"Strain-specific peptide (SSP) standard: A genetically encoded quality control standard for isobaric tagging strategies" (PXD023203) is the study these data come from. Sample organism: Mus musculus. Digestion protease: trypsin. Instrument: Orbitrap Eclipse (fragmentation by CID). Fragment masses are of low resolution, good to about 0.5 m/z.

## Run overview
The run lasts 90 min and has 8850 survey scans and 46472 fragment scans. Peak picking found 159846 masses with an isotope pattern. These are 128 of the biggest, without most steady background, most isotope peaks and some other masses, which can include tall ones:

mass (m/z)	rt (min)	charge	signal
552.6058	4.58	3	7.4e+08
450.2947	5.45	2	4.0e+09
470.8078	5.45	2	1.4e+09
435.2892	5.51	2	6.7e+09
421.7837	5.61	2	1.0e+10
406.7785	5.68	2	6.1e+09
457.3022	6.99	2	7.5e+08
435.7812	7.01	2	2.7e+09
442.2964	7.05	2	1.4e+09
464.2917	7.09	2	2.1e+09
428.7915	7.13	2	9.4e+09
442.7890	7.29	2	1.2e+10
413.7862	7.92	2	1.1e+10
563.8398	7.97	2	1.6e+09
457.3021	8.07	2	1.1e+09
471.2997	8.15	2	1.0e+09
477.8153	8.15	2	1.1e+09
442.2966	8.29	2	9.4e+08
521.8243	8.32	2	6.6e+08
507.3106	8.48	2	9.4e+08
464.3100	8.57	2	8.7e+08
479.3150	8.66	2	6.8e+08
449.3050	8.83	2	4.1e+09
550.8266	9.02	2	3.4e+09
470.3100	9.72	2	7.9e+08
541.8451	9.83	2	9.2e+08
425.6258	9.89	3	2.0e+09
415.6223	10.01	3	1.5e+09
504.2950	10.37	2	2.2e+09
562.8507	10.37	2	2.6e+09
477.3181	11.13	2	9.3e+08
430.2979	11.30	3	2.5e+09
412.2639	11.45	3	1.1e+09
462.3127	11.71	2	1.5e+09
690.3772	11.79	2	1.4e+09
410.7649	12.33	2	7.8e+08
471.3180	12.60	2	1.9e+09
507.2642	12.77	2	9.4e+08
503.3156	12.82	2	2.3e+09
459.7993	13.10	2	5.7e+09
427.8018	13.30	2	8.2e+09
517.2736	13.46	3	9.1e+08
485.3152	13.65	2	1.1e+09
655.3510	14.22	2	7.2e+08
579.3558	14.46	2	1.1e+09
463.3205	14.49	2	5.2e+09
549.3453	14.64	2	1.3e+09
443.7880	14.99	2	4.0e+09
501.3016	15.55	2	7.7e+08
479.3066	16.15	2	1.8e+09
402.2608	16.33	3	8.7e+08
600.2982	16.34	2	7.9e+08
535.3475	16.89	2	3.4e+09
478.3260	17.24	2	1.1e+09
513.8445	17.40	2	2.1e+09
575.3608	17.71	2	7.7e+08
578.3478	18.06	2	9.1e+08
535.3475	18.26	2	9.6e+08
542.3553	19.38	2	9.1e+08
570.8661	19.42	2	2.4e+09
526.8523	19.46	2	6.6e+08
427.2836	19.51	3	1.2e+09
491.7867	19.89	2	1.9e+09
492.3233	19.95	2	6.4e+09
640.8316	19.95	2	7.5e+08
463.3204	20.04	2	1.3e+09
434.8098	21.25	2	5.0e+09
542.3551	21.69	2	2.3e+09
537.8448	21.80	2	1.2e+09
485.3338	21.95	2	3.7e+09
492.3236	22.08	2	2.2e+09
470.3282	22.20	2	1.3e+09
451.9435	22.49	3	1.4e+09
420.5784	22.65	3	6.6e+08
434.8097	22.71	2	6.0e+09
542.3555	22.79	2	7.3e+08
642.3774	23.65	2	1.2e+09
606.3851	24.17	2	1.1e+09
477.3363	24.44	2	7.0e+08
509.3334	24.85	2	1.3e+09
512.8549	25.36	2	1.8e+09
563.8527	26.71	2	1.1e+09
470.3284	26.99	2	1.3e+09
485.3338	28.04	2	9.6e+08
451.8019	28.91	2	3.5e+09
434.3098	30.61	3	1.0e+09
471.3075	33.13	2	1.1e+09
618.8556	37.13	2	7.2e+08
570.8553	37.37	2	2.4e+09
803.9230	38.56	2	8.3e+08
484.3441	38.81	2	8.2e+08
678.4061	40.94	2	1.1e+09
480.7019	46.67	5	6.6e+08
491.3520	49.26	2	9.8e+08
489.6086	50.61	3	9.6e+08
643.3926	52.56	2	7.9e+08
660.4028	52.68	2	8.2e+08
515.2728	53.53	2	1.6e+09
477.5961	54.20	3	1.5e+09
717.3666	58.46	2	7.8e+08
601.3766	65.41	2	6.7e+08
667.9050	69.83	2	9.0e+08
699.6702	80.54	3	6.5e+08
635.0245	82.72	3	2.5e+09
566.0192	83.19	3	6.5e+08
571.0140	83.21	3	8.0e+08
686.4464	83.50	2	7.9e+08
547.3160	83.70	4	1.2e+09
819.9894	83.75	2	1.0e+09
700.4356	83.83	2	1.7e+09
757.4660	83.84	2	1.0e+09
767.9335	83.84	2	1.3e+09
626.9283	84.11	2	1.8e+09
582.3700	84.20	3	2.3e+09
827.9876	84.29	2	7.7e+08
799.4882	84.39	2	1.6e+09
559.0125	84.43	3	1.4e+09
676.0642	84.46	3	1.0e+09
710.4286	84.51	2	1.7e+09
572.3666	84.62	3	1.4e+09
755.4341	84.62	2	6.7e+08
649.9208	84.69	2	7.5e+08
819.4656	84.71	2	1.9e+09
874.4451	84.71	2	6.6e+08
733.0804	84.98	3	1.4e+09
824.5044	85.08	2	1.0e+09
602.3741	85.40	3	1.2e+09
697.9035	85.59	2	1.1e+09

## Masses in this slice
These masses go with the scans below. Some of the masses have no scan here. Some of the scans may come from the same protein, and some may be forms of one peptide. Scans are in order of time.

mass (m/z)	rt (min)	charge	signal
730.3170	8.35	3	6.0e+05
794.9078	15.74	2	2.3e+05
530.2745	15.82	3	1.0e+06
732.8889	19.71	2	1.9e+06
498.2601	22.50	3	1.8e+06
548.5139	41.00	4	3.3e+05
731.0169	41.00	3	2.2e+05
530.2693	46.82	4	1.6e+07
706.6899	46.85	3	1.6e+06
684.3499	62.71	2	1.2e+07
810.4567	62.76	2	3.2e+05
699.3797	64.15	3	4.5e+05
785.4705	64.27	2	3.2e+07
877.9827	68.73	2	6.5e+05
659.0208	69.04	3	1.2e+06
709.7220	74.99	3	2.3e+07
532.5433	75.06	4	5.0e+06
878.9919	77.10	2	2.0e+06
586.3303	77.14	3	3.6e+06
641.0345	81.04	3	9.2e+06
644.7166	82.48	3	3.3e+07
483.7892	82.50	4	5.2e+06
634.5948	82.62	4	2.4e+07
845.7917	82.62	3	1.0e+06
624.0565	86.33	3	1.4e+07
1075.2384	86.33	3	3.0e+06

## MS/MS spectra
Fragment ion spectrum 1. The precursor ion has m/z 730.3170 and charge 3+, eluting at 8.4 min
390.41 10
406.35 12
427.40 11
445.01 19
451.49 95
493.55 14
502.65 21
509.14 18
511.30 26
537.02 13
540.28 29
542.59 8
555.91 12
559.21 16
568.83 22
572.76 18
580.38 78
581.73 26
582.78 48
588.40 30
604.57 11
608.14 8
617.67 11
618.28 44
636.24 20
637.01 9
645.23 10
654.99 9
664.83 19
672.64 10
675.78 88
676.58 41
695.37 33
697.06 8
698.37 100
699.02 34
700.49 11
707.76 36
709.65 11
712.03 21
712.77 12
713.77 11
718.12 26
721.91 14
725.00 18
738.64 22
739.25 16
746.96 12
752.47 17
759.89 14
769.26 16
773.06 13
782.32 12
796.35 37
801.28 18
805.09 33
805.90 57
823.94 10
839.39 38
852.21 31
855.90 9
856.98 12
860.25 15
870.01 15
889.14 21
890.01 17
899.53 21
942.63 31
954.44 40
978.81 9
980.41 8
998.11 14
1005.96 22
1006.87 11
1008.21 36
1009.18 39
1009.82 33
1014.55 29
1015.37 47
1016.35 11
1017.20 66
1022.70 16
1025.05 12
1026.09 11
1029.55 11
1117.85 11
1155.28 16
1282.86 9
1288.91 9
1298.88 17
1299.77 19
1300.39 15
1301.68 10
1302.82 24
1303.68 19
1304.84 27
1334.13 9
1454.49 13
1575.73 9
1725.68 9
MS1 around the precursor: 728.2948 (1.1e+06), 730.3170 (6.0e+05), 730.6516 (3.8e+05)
Identified fragments: 451.49 y1 +K[TMTpro], 580.38 y2 +E, 695.37 y3 +D, 782.32 y4 +S, 839.39 y5 +G, 954.44 y6 +D, 582.78 b7++, 618.28 b8++ +A, 675.78 b9++ +D, 870.01 b13++, 796.35 b12-H2O++ or y12-H2O++, 805.09 y12++ or b12++
Top hit: [TMTpro]-C[Carbamidomethyl]DGDHDC[Carbamidomethyl]ADGSDEK[TMTpro]
Probability correct: 99%
Source protein: Prolow-density lipoprotein receptor-related protein 1 (Lrp1, Q91ZX7)

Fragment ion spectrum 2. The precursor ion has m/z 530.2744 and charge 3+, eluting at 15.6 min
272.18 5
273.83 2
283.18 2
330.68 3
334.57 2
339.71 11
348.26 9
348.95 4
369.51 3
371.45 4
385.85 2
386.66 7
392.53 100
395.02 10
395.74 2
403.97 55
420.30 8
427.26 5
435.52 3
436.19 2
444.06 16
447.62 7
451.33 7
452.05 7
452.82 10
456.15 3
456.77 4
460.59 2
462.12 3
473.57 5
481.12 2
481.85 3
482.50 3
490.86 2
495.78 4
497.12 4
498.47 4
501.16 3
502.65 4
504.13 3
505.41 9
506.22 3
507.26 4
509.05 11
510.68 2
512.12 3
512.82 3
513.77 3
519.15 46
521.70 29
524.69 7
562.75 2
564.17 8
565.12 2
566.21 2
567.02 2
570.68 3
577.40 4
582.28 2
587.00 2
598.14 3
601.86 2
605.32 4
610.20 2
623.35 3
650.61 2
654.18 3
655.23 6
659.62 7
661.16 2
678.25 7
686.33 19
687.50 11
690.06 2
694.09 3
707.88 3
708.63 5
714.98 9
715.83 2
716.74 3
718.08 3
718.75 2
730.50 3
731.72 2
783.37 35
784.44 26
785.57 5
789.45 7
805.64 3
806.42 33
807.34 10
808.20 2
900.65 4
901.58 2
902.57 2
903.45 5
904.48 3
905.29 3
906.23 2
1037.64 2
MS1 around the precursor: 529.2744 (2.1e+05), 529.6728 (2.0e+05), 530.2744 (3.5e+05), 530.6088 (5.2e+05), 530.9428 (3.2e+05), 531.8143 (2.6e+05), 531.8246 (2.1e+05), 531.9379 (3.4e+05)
Identified fragments: 272.18 y2 +PR, 686.33 y6, 783.37 y7 +P, 392.53 y7++, 420.30 b1 +[TMTpro]-D, 507.26 b2 +S, 564.17 b3 +G, 678.25 b4 +N, 339.71 b4++, 806.42 b5 +Q, 403.97 b5++, 903.45 b6 +P, 565.12 b3 iso1, 687.50 y6 iso1, 807.34 b5 iso1, 904.48 b6 iso1
Top hit: [TMTpro]-DSGNQPPAM[Oxidation]VPR
Probability correct: 99%
Source protein: Glutathione S-transferase kappa 1 (Gstk1, Q9DCM2)

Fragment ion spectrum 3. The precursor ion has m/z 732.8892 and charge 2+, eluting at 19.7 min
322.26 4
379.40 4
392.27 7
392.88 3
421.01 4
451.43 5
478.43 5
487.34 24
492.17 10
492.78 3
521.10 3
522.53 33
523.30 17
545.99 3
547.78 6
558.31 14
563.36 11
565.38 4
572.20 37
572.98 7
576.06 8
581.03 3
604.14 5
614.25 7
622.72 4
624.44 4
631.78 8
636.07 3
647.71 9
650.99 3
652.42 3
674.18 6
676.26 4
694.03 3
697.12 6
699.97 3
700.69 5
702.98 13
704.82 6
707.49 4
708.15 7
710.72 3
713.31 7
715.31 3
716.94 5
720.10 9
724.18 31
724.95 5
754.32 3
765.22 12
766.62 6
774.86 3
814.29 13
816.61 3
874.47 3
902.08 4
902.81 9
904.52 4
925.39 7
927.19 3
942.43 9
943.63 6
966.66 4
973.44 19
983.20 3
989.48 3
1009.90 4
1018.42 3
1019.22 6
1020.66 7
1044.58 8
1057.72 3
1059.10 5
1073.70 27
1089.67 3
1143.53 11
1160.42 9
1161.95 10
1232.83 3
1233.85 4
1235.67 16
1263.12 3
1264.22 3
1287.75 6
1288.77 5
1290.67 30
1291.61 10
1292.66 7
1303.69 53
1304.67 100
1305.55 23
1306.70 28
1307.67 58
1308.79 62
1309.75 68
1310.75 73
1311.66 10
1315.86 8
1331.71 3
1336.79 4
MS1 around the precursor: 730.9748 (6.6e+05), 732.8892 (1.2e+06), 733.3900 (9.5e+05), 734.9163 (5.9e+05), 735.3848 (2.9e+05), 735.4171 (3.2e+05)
Identified fragments: 322.26 y2 +FR, 492.17 y4 +AV, 563.36 y5 +A, 814.29 y7 +NH, 942.43 y8 +Q, 1073.70 y9 +M, 392.27 b1 +[TMTpro]-S, 523.30 b2 +M, 973.44 b6, 487.34 b6++, 1044.58 b7 +A, 1143.53 b8 +V, 572.20 b8++, 1290.67 b9 +F, 874.47 a5, 724.18 p-H2O++, 943.63 y8 iso1, 1291.61 b9 iso1
Top hit: [TMTpro]-SMQNHAAVFR
Probability correct: 99%
Source protein: Succinate dehydrogenase [ubiquinone] flavoprotein subunit, mitochondrial (Sdha, Q8K2B3)

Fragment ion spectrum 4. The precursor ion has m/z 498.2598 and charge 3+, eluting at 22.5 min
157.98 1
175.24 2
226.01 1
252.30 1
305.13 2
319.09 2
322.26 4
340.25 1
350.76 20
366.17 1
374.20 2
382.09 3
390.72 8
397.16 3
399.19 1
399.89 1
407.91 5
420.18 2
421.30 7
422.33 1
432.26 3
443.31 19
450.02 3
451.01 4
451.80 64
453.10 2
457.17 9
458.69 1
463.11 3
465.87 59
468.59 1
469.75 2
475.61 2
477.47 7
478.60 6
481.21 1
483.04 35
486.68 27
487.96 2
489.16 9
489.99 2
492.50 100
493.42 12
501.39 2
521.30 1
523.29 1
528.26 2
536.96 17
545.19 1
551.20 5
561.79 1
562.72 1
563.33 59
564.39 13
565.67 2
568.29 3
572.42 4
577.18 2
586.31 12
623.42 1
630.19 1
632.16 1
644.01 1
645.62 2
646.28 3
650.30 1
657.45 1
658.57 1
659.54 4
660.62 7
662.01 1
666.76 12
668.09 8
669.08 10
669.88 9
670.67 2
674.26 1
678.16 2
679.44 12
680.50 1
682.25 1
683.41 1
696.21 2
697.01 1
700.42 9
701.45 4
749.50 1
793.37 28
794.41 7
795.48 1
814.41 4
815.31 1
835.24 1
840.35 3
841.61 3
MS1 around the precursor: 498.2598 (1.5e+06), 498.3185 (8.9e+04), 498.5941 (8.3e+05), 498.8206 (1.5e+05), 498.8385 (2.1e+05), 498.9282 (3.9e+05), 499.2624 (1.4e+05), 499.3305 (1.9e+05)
Relative to scan 3, this peptide measures about 27.99 Da heavier. The peaks in common include scan 3's y2, y5 and y7. Shifted by that mass, divided by the ion's charge: scan 3's b1 to 420.18, b8++ to 586.31.
Identified fragments: 175.24 y1 +R, 322.26 y2 +F, 421.30 y3 +V, 563.33 y5 +AA, 700.42 y6 +H, 350.76 y6++, 814.41 y7 +N, 407.91 y7++, 420.18 b1 +[TMTpro]-S[Formyl], 679.44 b3 +MQ, 793.37 b4 +N, 465.87 b5++ +H, 536.96 b7++ +AA, 586.31 b8++ +V, 422.33 y3 iso1, 564.39 y5 iso1, 680.50 b3 iso1, 701.45 y6 iso1, 794.41 b4 iso1, 815.31 y7 iso1
Top hit: [TMTpro]-S[Formyl]MQNHAAVFR
Probability correct: 75%
Source protein: Succinate dehydrogenase [ubiquinone] flavoprotein subunit, mitochondrial (Sdha, Q8K2B3), if the peptide is right

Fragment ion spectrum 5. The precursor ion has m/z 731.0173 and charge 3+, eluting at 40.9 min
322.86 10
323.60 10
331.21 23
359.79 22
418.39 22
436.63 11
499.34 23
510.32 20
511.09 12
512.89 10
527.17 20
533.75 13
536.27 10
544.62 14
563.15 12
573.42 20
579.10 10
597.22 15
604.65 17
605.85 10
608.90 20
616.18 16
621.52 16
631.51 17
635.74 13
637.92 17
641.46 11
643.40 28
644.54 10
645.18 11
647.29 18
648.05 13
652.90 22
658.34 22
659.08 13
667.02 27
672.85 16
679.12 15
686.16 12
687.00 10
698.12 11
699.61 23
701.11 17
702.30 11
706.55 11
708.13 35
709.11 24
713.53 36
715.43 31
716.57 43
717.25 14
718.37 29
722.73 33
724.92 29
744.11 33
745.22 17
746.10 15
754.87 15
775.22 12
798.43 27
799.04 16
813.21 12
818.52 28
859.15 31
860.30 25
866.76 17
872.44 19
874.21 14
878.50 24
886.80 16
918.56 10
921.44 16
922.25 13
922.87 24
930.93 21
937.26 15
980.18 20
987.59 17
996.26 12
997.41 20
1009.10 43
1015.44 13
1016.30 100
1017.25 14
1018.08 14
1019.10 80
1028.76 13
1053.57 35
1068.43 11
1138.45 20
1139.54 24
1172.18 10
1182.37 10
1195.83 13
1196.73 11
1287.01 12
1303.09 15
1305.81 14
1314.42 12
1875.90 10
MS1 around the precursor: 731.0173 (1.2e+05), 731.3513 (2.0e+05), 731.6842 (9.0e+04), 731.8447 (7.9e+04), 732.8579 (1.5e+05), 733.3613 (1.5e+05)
Identified fragments: 331.21 y3 +GVR, 597.22 y5 +HE, 744.11 y6 +F, 859.15 y7 +D, 996.26 y8 +H, 1053.57 y9 +G, 527.17 y9++, 1182.37 y10 +E, 418.39 b1 +[TMTpro]-I, 647.29 b3 +TQ, 718.37 b4 +A, 878.50 b5 +C[Carbamidomethyl], 1138.45 b7 +ME, 667.02 b9++ +GH, 930.93 b13++, 1009.10 b15++ +GV, 715.43 b10-H2O++, 745.22 y6 iso1
Top hit: [TMTpro]-ITQAC[Carbamidomethyl]MEGHDFHEGVR
Probability correct: 99%
Source protein: 3-hydroxyisobutyryl-CoA hydrolase, mitochondrial (Hibch, Q8QZS1)

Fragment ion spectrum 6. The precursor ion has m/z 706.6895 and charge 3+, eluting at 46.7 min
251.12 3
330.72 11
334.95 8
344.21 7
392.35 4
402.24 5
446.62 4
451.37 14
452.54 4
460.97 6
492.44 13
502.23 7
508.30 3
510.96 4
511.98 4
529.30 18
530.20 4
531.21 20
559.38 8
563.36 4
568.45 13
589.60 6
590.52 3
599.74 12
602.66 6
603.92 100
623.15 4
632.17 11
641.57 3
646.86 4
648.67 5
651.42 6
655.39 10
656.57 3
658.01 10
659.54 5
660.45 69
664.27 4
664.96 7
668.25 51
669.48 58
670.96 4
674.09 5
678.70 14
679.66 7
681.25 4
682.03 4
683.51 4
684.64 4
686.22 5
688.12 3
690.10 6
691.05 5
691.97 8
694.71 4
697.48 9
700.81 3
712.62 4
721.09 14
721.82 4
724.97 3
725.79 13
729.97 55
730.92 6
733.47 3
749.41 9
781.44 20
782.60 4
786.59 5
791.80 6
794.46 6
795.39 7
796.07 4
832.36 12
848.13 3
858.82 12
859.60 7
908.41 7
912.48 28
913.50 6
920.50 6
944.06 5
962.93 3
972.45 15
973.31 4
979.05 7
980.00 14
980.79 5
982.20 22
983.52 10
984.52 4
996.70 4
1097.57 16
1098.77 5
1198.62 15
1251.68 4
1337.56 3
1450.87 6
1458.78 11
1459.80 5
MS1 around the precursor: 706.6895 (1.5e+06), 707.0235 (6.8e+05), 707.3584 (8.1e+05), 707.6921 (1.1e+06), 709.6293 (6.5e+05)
Identified fragments: 402.24 y3 +VQR, 531.21 y4 +E, 668.25 y5 +H, 781.44 y6 +I, 912.48 y7 +M, 983.52 y8 +A, 492.44 y8++, 1097.57 y9 +N, 1198.62 y10 +T, 599.74 y10++, 1458.78 y12 +PY, 729.97 y12++, 795.39 y13++ +M, 392.35 b1 +[TMTpro]-S, 529.30 b2 +H, 660.45 b3 +M, 330.72 b3++, 920.50 b5 +PY, 568.45 b7++ +TN, 603.92 b8++ +A, 1337.56 b9 +M, 669.48 b9++, 725.79 b10++ +I, 794.46 b11++ +H, 858.82 b12++ +E, 908.41 b13++ +V, 972.45 b14++ +Q, 721.09 y12-H2O++, 559.38 b7-H2O++, 530.20 b2 iso1, 782.60 y6 iso1, 913.50 y7 iso1, 984.52 y8 iso1, 1459.80 y12 iso1
Top hit: [TMTpro]-SHMPYTNAMIHEVQR
Probability correct: 99%
Source protein: Cytochrome P450 2C54 (Cyp2c54, Q6XVG2)

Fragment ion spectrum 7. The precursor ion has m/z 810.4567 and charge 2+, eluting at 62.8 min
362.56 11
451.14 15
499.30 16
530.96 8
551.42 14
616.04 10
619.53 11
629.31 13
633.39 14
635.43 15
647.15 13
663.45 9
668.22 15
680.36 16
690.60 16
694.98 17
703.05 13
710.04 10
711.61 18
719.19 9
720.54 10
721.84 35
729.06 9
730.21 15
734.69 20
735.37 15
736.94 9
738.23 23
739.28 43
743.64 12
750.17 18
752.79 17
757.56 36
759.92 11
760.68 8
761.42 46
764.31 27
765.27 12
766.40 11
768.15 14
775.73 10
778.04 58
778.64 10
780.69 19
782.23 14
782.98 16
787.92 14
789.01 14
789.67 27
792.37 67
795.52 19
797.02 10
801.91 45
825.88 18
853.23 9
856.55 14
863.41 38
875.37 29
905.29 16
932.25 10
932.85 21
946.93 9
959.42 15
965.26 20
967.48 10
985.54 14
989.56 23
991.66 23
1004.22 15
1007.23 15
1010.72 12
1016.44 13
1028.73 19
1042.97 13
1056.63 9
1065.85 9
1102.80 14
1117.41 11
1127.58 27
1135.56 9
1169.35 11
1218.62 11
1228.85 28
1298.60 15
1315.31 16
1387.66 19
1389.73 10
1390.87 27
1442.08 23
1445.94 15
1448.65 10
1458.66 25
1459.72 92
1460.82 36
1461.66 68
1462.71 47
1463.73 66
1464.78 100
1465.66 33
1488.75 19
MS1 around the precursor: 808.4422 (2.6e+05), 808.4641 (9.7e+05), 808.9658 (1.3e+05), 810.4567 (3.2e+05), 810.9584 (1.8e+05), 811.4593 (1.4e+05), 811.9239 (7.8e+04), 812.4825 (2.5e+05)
Identified fragments: 629.31 y5, 757.56 y6 +Q, 856.55 y7 +V, 985.54 y8 +E, 1056.63 y9 +A, 1127.58 y10 +A, 635.43 b4, 764.31 b5 +E, 863.41 b6 +V, 991.66 b7 +Q, 1218.62 b9 +QV, 1445.94 b11 +LN, 801.91 p-H2O++, 765.27 b5 iso1
Top hit: [TMTpro]-STAAEVQQVLNR
Probability correct: 90%
Source protein: Epithelial splicing regulatory protein 2 (Esrp2, Q8K0G8) (or a close relative)

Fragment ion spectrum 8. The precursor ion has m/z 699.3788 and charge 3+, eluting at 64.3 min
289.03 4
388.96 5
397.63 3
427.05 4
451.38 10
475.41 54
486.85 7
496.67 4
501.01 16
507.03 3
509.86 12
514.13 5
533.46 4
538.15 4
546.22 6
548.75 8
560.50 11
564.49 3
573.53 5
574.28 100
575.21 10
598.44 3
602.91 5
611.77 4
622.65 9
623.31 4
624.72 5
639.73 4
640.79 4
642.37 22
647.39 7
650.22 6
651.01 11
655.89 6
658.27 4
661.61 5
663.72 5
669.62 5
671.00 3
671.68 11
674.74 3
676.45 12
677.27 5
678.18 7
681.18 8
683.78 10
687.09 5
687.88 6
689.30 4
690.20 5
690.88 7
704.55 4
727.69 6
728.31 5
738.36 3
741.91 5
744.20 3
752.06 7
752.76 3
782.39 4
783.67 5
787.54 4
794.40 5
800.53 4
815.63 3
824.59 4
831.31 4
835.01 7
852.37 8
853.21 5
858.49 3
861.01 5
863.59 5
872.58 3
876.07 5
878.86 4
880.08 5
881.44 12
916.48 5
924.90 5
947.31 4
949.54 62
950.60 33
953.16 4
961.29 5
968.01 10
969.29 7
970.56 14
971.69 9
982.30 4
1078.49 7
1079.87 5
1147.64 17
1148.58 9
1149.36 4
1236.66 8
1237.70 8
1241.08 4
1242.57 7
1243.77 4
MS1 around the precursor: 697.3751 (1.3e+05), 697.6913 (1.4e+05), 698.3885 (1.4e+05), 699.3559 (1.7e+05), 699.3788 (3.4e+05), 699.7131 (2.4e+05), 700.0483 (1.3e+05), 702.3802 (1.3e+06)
Identified fragments: 642.37 y5, 949.54 y8 +PPL, 475.41 y8++, 1078.49 y9 +E, 861.01 y15++, 647.39 b4, 794.40 b5 +F, 881.44 b6 +S, 509.86 b7++ +H, 1147.64 b8 +E, 574.28 b8++, 622.65 b9++ +P, 671.68 b10++ +P, 950.60 y8 iso1, 1148.58 b8 iso1
Top hit: [TMTpro]-AGLTFSHEPPLPQNQR
Probability correct: 99%
Source protein: Protein MON2 homolog (Mon2, Q80TL7)

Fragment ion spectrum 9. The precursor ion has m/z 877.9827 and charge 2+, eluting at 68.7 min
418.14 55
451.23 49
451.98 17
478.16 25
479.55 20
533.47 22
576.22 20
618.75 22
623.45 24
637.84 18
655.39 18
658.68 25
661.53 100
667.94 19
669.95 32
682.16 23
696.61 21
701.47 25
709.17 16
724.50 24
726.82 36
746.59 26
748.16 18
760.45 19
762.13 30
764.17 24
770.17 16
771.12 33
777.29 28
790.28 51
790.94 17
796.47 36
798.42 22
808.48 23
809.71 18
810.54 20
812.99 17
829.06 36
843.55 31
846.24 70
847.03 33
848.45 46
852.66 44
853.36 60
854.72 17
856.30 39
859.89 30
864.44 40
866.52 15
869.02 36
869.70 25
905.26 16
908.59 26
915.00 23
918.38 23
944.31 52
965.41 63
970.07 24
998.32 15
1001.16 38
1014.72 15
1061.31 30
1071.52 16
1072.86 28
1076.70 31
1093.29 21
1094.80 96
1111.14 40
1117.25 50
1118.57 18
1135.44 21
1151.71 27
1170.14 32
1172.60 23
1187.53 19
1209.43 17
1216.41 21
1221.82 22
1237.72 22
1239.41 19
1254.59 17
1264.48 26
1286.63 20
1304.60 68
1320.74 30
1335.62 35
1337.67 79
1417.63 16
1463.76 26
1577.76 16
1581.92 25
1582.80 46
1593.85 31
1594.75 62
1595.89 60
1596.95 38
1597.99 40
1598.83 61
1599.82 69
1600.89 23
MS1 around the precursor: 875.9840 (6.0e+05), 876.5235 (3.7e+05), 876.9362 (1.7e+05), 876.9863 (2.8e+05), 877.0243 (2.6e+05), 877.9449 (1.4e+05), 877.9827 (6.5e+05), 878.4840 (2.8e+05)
Identified fragments: 451.23 y1 +K[TMTpro], 724.50 y3 +SW, 908.59 y5 +PS, 965.41 y6 +G, 1094.80 y7 +E, 1209.43 y8 +D, 1337.67 y9 +Q, 418.14 b1 +[TMTpro]-L, 661.53 b3 +QD, 790.28 b4 +E, 944.31 b6 +GP, 1118.57 b8 +SS, 1304.60 b9 +W, 1286.63 b9-H2O, 869.02 p-H2O++
Top hit: [TMTpro]-LQDEGPSSWK[TMTpro]
Probability correct: 99%
Source protein: Acetyl-coenzyme A transporter 1 (Slc33a1, Q99J27)

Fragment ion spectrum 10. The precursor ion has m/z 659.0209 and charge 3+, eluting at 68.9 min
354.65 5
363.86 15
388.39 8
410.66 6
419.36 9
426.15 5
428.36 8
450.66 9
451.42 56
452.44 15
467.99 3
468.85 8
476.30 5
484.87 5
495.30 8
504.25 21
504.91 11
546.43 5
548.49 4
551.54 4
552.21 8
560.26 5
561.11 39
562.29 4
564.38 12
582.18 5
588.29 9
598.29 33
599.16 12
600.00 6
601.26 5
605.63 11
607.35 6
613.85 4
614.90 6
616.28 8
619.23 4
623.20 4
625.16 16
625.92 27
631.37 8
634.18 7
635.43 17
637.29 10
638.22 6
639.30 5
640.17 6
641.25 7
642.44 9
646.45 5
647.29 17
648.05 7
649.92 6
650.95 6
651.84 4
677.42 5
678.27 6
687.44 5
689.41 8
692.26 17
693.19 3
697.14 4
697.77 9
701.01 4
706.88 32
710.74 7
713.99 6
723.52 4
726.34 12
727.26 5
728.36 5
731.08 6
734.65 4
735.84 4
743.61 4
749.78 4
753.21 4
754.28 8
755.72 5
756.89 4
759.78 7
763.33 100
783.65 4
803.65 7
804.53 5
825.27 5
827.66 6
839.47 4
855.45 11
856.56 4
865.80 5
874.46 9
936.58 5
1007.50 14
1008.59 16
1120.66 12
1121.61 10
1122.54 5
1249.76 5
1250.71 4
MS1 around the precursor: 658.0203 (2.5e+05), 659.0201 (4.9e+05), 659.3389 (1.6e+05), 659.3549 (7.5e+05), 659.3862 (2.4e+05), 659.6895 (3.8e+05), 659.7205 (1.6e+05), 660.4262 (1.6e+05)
Identified fragments: 451.42 y1 +K[TMTpro], 598.29 y2 +M[Oxidation], 726.34 y3 +Q, 363.86 y3++, 855.45 y4 +E, 642.44 y8++, 692.26 b4, 936.58 b6 +PF, 1007.50 b7 +A, 504.25 b7++, 1120.66 b8 +I, 561.11 b8++, 1249.76 b9 +E, 625.16 b9++, 763.33 b11++ +QM[Oxidation], 588.29 b3-NH3, 495.30 b7-H2O++, 452.44 y1 iso1, 599.16 y2 iso1, 693.19 b4 iso1, 727.26 y3 iso1, 856.56 y4 iso1, 1121.61 b8 iso1, 1250.71 b9 iso1
Top hit: [TMTpro]-QDGSPFAIEQM[Oxidation]K[TMTpro]
Probability correct: 99%
Source protein: 3-hydroxyisobutyryl-CoA hydrolase, mitochondrial (Hibch, Q8QZS1)

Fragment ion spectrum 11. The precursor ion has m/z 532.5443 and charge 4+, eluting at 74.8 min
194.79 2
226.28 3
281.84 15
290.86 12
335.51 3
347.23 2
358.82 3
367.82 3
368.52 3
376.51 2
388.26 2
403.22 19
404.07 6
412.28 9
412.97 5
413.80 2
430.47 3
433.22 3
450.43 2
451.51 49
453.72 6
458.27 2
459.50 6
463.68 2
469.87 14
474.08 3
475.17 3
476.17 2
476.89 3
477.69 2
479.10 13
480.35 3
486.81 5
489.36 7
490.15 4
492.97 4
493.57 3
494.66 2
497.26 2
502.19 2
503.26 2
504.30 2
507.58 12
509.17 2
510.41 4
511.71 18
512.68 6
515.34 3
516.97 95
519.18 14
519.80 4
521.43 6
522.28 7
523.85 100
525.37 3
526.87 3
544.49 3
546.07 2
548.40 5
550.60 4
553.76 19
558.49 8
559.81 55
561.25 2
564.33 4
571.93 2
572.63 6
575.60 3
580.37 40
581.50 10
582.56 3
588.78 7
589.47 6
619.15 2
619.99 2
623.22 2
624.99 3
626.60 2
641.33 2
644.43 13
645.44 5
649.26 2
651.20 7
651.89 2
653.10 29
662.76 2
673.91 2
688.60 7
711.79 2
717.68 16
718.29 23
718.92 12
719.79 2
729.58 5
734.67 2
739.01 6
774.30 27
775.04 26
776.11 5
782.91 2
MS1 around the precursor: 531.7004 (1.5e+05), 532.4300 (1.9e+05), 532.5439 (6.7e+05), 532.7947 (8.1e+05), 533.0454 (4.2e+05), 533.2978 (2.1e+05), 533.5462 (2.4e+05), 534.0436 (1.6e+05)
Identified fragments: 451.51 y1 +K[TMTpro], 580.37 y2 +E, 290.86 y2++, 653.10 y8++, 564.33 b3 +[TMTpro]-AGM, 511.71 b8++, 644.43 b10++ +QH, 718.29 b11++ +F, 774.30 b12++ +L, 581.50 y2 iso1
Top hit: [TMTpro]-AGMSTAQAQHFLEK[TMTpro]
Probability correct: 99%
Source protein: Glutathione S-transferase kappa 1 (Gstk1, Q9DCM2)

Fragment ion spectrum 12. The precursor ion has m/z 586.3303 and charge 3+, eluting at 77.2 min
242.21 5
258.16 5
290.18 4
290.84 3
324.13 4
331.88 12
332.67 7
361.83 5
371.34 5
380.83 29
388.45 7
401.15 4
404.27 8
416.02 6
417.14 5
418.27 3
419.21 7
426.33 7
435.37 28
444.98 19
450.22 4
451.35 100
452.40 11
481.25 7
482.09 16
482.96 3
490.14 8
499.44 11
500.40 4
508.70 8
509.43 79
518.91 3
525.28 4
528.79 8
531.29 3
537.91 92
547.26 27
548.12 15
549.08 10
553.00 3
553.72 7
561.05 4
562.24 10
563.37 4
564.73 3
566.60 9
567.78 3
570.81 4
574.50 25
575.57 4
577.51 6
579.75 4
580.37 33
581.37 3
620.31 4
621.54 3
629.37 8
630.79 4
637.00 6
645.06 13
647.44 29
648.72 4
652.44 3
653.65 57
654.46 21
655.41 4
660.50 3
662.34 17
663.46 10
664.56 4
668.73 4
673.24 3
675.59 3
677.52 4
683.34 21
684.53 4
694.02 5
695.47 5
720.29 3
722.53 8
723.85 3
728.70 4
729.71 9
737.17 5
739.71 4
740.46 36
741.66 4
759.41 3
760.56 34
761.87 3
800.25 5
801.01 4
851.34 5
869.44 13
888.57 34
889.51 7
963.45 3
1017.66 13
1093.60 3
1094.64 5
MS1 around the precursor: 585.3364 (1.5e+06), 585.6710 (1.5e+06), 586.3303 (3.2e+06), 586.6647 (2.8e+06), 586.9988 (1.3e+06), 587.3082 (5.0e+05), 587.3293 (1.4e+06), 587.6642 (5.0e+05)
Identified fragments: 451.35 y1 +K[TMTpro], 580.37 y2 +E, 683.34 y3 +C, 740.46 y4 +G, 869.44 y5 +E, 435.37 y5++, 499.44 y6++ +Q, 404.27 b1 +[TMTpro]-V, 647.44 b4 +GSV, 760.56 b5 +L, 380.83 b5++, 888.57 b6 +Q, 444.98 b6++, 1017.66 b7 +E, 509.43 b7++, 537.91 b8++ +G, 653.65 b10++ +CE, 629.37 b4-H2O, 645.06 b10-H2O++, 452.40 y1 iso1, 581.37 y2 iso1, 684.53 y3 iso1, 741.66 y4 iso1, 889.51 b6 iso1
Top hit: [TMTpro]-VGSVLQEGCEK[TMTpro]
Probability correct: 99%
Source protein: Succinate dehydrogenase [ubiquinone] flavoprotein subunit, mitochondrial (Sdha, Q8K2B3)

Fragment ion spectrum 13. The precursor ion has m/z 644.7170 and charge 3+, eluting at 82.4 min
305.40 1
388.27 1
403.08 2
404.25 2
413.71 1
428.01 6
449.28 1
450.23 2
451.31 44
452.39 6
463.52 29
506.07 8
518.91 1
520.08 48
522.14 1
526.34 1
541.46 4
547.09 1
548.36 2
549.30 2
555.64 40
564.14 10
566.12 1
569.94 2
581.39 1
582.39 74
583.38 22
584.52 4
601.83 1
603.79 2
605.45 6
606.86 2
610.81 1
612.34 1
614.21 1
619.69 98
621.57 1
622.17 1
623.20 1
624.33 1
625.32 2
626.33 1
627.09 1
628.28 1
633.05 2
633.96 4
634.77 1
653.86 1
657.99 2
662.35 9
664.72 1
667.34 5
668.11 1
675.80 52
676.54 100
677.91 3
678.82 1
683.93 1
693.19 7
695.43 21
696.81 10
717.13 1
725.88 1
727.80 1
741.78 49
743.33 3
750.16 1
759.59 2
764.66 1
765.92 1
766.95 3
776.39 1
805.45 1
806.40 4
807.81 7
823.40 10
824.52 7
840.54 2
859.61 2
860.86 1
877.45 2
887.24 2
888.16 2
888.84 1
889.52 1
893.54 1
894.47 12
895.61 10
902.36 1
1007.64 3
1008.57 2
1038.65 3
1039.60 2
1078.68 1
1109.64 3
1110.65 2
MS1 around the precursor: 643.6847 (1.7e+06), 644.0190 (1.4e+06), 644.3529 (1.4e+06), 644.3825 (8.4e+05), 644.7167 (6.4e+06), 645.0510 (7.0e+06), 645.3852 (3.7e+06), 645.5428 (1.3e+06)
Identified fragments: 451.31 y1 +K[TMTpro], 582.39 y2 +M, 695.43 y3 +L, 823.40 y4 +Q, 894.47 y5 +A, 1007.64 y6 +I, 603.79 y8++ +QA, 696.81 y10++ +AN, 541.46 b2 +[TMTpro]-VH, 463.52 b6++, 1038.65 b7 +I, 520.08 b7++, 1109.64 b8 +A, 555.64 b8++, 619.69 b9++ +Q, 675.80 b10++ +L, 741.78 b11++ +M, 806.40 y4-NH3, 877.45 y5-NH3, 452.39 y1 iso1, 583.38 y2 iso1, 824.52 y4 iso1, 1008.57 y6 iso1, 1039.60 b7 iso1, 1110.65 b8 iso1
Top hit: [TMTpro]-VHANQAIAQLMK[TMTpro]
Probability correct: 99%
Source protein: Bile acid-CoA:amino acid N-acyltransferase (Baat, Q91X34)

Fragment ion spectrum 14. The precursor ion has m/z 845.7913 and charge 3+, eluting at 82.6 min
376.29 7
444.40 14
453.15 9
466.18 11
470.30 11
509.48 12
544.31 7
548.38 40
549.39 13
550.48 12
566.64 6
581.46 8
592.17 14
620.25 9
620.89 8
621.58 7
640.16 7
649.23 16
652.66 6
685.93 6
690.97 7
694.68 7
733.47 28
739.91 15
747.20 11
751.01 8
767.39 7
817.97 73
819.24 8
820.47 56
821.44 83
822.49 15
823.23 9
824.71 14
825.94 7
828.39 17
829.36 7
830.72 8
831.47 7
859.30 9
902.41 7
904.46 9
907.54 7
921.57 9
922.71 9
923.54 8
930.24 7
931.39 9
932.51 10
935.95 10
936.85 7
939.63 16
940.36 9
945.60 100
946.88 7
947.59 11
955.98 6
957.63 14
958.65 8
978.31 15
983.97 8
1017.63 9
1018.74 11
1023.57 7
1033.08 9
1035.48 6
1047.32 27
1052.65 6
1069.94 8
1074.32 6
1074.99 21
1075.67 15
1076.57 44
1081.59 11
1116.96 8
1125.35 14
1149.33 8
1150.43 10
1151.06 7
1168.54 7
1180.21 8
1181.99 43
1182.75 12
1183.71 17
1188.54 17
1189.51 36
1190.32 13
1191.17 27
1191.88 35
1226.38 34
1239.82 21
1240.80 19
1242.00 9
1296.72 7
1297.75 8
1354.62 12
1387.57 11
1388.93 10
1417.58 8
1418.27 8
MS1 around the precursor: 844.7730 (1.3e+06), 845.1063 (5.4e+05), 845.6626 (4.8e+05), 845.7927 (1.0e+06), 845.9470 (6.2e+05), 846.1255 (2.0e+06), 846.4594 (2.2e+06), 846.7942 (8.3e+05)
Identified fragments: 444.40 y4, 581.46 y5 +H, 820.47 y8 +PAA, 957.63 y9 +H, 592.17 y11++ +PQ, 1239.82 y12 +G, 620.25 y12++, 751.01 y14++ +NF, 376.29 b1 +[TMTpro]-A, 821.44 b5, 1035.48 b7 +TL, 1296.72 b9 +NF, 978.31 b16++, 1074.99 b18++ +HG, 904.46 b6-H2O, 1017.63 b7-H2O, 548.38 a3, 822.49 b5 iso1, 958.65 y9 iso1, 1240.80 y12 iso1
Top hit: [TMTpro]-AVTNMTLNFGPQHPAAHGVLR
Probability correct: 99%
Source protein: NADH dehydrogenase [ubiquinone] iron-sulfur protein 2, mitochondrial (Ndufs2, Q91WD5)

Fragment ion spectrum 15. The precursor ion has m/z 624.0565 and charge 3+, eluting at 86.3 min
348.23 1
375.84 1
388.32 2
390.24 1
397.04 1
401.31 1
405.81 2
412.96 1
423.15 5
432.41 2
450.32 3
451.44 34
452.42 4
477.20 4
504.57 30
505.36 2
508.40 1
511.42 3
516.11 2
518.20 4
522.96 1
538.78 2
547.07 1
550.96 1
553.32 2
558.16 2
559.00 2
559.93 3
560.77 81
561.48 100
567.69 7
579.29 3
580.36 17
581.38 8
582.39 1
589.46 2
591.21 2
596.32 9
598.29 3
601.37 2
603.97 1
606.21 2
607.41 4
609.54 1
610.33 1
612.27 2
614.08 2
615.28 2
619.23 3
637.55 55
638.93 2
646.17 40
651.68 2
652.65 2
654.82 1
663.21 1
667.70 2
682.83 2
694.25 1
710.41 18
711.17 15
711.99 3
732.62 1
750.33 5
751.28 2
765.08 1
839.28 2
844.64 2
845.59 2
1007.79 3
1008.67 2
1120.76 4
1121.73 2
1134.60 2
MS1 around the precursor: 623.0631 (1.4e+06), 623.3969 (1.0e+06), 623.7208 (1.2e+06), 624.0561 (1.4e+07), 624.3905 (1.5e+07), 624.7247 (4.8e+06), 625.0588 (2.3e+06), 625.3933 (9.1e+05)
Identified fragments: 451.44 y1 +K[TMTpro], 580.36 y2 +E, 637.55 y3 +G, 432.41 y5++ +LL, 1007.79 b6, 504.57 b6++, 1120.76 b7 +L, 560.77 b7++, 646.17 b9++ +LG, 710.41 b10++ +E, 452.42 y1 iso1, 581.38 y2 iso1, 1121.73 b7 iso1
Top hit: [TMTpro]-LELLAYLLGEK[TMTpro]
Probability correct: 99%
Source protein: Glutathione S-transferase kappa 1 (Gstk1, Q9DCM2)

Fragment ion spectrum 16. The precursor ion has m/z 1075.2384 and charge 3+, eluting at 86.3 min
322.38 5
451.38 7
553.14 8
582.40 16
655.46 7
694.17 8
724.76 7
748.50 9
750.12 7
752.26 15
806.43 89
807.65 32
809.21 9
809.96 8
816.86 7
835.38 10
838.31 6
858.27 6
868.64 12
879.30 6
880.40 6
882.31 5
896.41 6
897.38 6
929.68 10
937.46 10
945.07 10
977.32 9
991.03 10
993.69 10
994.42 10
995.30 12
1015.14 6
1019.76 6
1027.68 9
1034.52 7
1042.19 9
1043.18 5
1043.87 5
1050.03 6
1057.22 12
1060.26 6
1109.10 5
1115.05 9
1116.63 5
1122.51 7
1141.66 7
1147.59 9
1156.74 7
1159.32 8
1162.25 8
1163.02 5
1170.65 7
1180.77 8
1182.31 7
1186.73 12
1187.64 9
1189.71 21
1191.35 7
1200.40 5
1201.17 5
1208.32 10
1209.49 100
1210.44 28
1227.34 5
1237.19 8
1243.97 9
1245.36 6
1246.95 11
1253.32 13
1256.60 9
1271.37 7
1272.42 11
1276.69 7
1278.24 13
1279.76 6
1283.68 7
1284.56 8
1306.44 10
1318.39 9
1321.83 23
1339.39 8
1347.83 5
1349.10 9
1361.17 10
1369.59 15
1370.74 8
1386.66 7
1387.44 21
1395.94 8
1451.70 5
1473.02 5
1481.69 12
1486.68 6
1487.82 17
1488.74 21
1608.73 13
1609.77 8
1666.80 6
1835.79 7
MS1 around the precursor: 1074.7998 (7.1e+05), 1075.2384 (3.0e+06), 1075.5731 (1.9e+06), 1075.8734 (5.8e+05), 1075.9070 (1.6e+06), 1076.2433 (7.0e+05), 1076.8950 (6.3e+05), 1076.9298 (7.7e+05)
Identified fragments: 451.38 y3 +EFR, 582.40 y4 +M, 752.26 y6 +GL, 809.21 y7 +G, 880.40 y8 +A, 937.46 y9 +G, 994.42 y10 +G, 1141.66 y11 +F, 1369.59 y13 +DL, 868.64 y17++, 1209.49 y24++, 1339.39 y26++ +FL, 1395.94 y27++ +L, 806.43 b5, 1186.73 b9, 1487.82 b12 +GPF, 1115.05 b19++, 977.32 y10-NH3, 1187.64 b9 iso1, 1370.74 y13 iso1
Top hit: [TMTpro]-GALFLPPGEGPFPGVIDLFGGAGGLMEFR as its M+1 isotope
Probability correct: 99%
Source protein: Bile acid-CoA:amino acid N-acyltransferase (Baat, Q91X34)

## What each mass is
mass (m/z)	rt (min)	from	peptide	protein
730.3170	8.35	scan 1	[TMTpro]-C[Carbamidomethyl]DGDHDC[Carbamidomethyl]ADGSDEK[TMTpro]	Lrp1
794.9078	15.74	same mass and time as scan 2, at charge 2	[TMTpro]-DSGNQPPAM[Oxidation]VPR	Gstk1
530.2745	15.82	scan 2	[TMTpro]-DSGNQPPAM[Oxidation]VPR	Gstk1
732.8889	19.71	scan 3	[TMTpro]-SMQNHAAVFR	Sdha
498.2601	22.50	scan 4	[TMTpro]-S[Formyl]MQNHAAVFR (uncertain)	Sdha, if the peptide is right
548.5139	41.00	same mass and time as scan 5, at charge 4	[TMTpro]-ITQAC[Carbamidomethyl]MEGHDFHEGVR	Hibch
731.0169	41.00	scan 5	[TMTpro]-ITQAC[Carbamidomethyl]MEGHDFHEGVR	Hibch
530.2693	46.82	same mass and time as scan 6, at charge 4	[TMTpro]-SHMPYTNAMIHEVQR	Cyp2c54
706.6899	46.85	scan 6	[TMTpro]-SHMPYTNAMIHEVQR	Cyp2c54
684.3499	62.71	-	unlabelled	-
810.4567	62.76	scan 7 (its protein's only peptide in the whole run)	[TMTpro]-STAAEVQQVLNR	Esrp2 (or a close relative) (rests on one peptide)
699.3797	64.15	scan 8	[TMTpro]-AGLTFSHEPPLPQNQR	Mon2
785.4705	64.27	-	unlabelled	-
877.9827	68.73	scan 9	[TMTpro]-LQDEGPSSWK[TMTpro]	Slc33a1
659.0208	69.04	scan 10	[TMTpro]-QDGSPFAIEQM[Oxidation]K[TMTpro]	Hibch
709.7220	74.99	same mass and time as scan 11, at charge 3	[TMTpro]-AGMSTAQAQHFLEK[TMTpro]	Gstk1
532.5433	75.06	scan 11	[TMTpro]-AGMSTAQAQHFLEK[TMTpro]	Gstk1
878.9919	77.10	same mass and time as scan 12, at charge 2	[TMTpro]-VGSVLQEGCEK[TMTpro]	Sdha
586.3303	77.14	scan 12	[TMTpro]-VGSVLQEGCEK[TMTpro]	Sdha
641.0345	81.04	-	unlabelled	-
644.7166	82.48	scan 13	[TMTpro]-VHANQAIAQLMK[TMTpro]	Baat
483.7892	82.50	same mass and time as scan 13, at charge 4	[TMTpro]-VHANQAIAQLMK[TMTpro]	Baat
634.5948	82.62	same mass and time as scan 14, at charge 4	[TMTpro]-AVTNMTLNFGPQHPAAHGVLR	Ndufs2
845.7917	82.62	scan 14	[TMTpro]-AVTNMTLNFGPQHPAAHGVLR	Ndufs2
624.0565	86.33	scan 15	[TMTpro]-LELLAYLLGEK[TMTpro]	Gstk1
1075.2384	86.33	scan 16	[TMTpro]-GALFLPPGEGPFPGVIDLFGGAGGLMEFR as its M+1 isotope	Baat

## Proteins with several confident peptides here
- Scans 2, 11 and 15: 3 peptides of Glutathione S-transferase kappa 1 (Gstk1, Q9DCM2). These scans cover residues 50-61, 145-158 and 203-213 of its 226 residues.
- Scans 3 and 12: 2 peptides of Succinate dehydrogenase [ubiquinone] flavoprotein subunit, mitochondrial (Sdha, Q8K2B3). These scans cover residues 518-538 of its 664 residues. Scan 4 may belong here too.
- Scans 5 and 10: 2 peptides of 3-hydroxyisobutyryl-CoA hydrolase, mitochondrial (Hibch, Q8QZS1). These scans cover residues 285-296 and 331-346 of its 385 residues.
- Scans 13 and 16: 2 peptides of Bile acid-CoA:amino acid N-acyltransferase (Baat, Q91X34). These scans cover residues 149-177 and 335-346 of its 420 residues.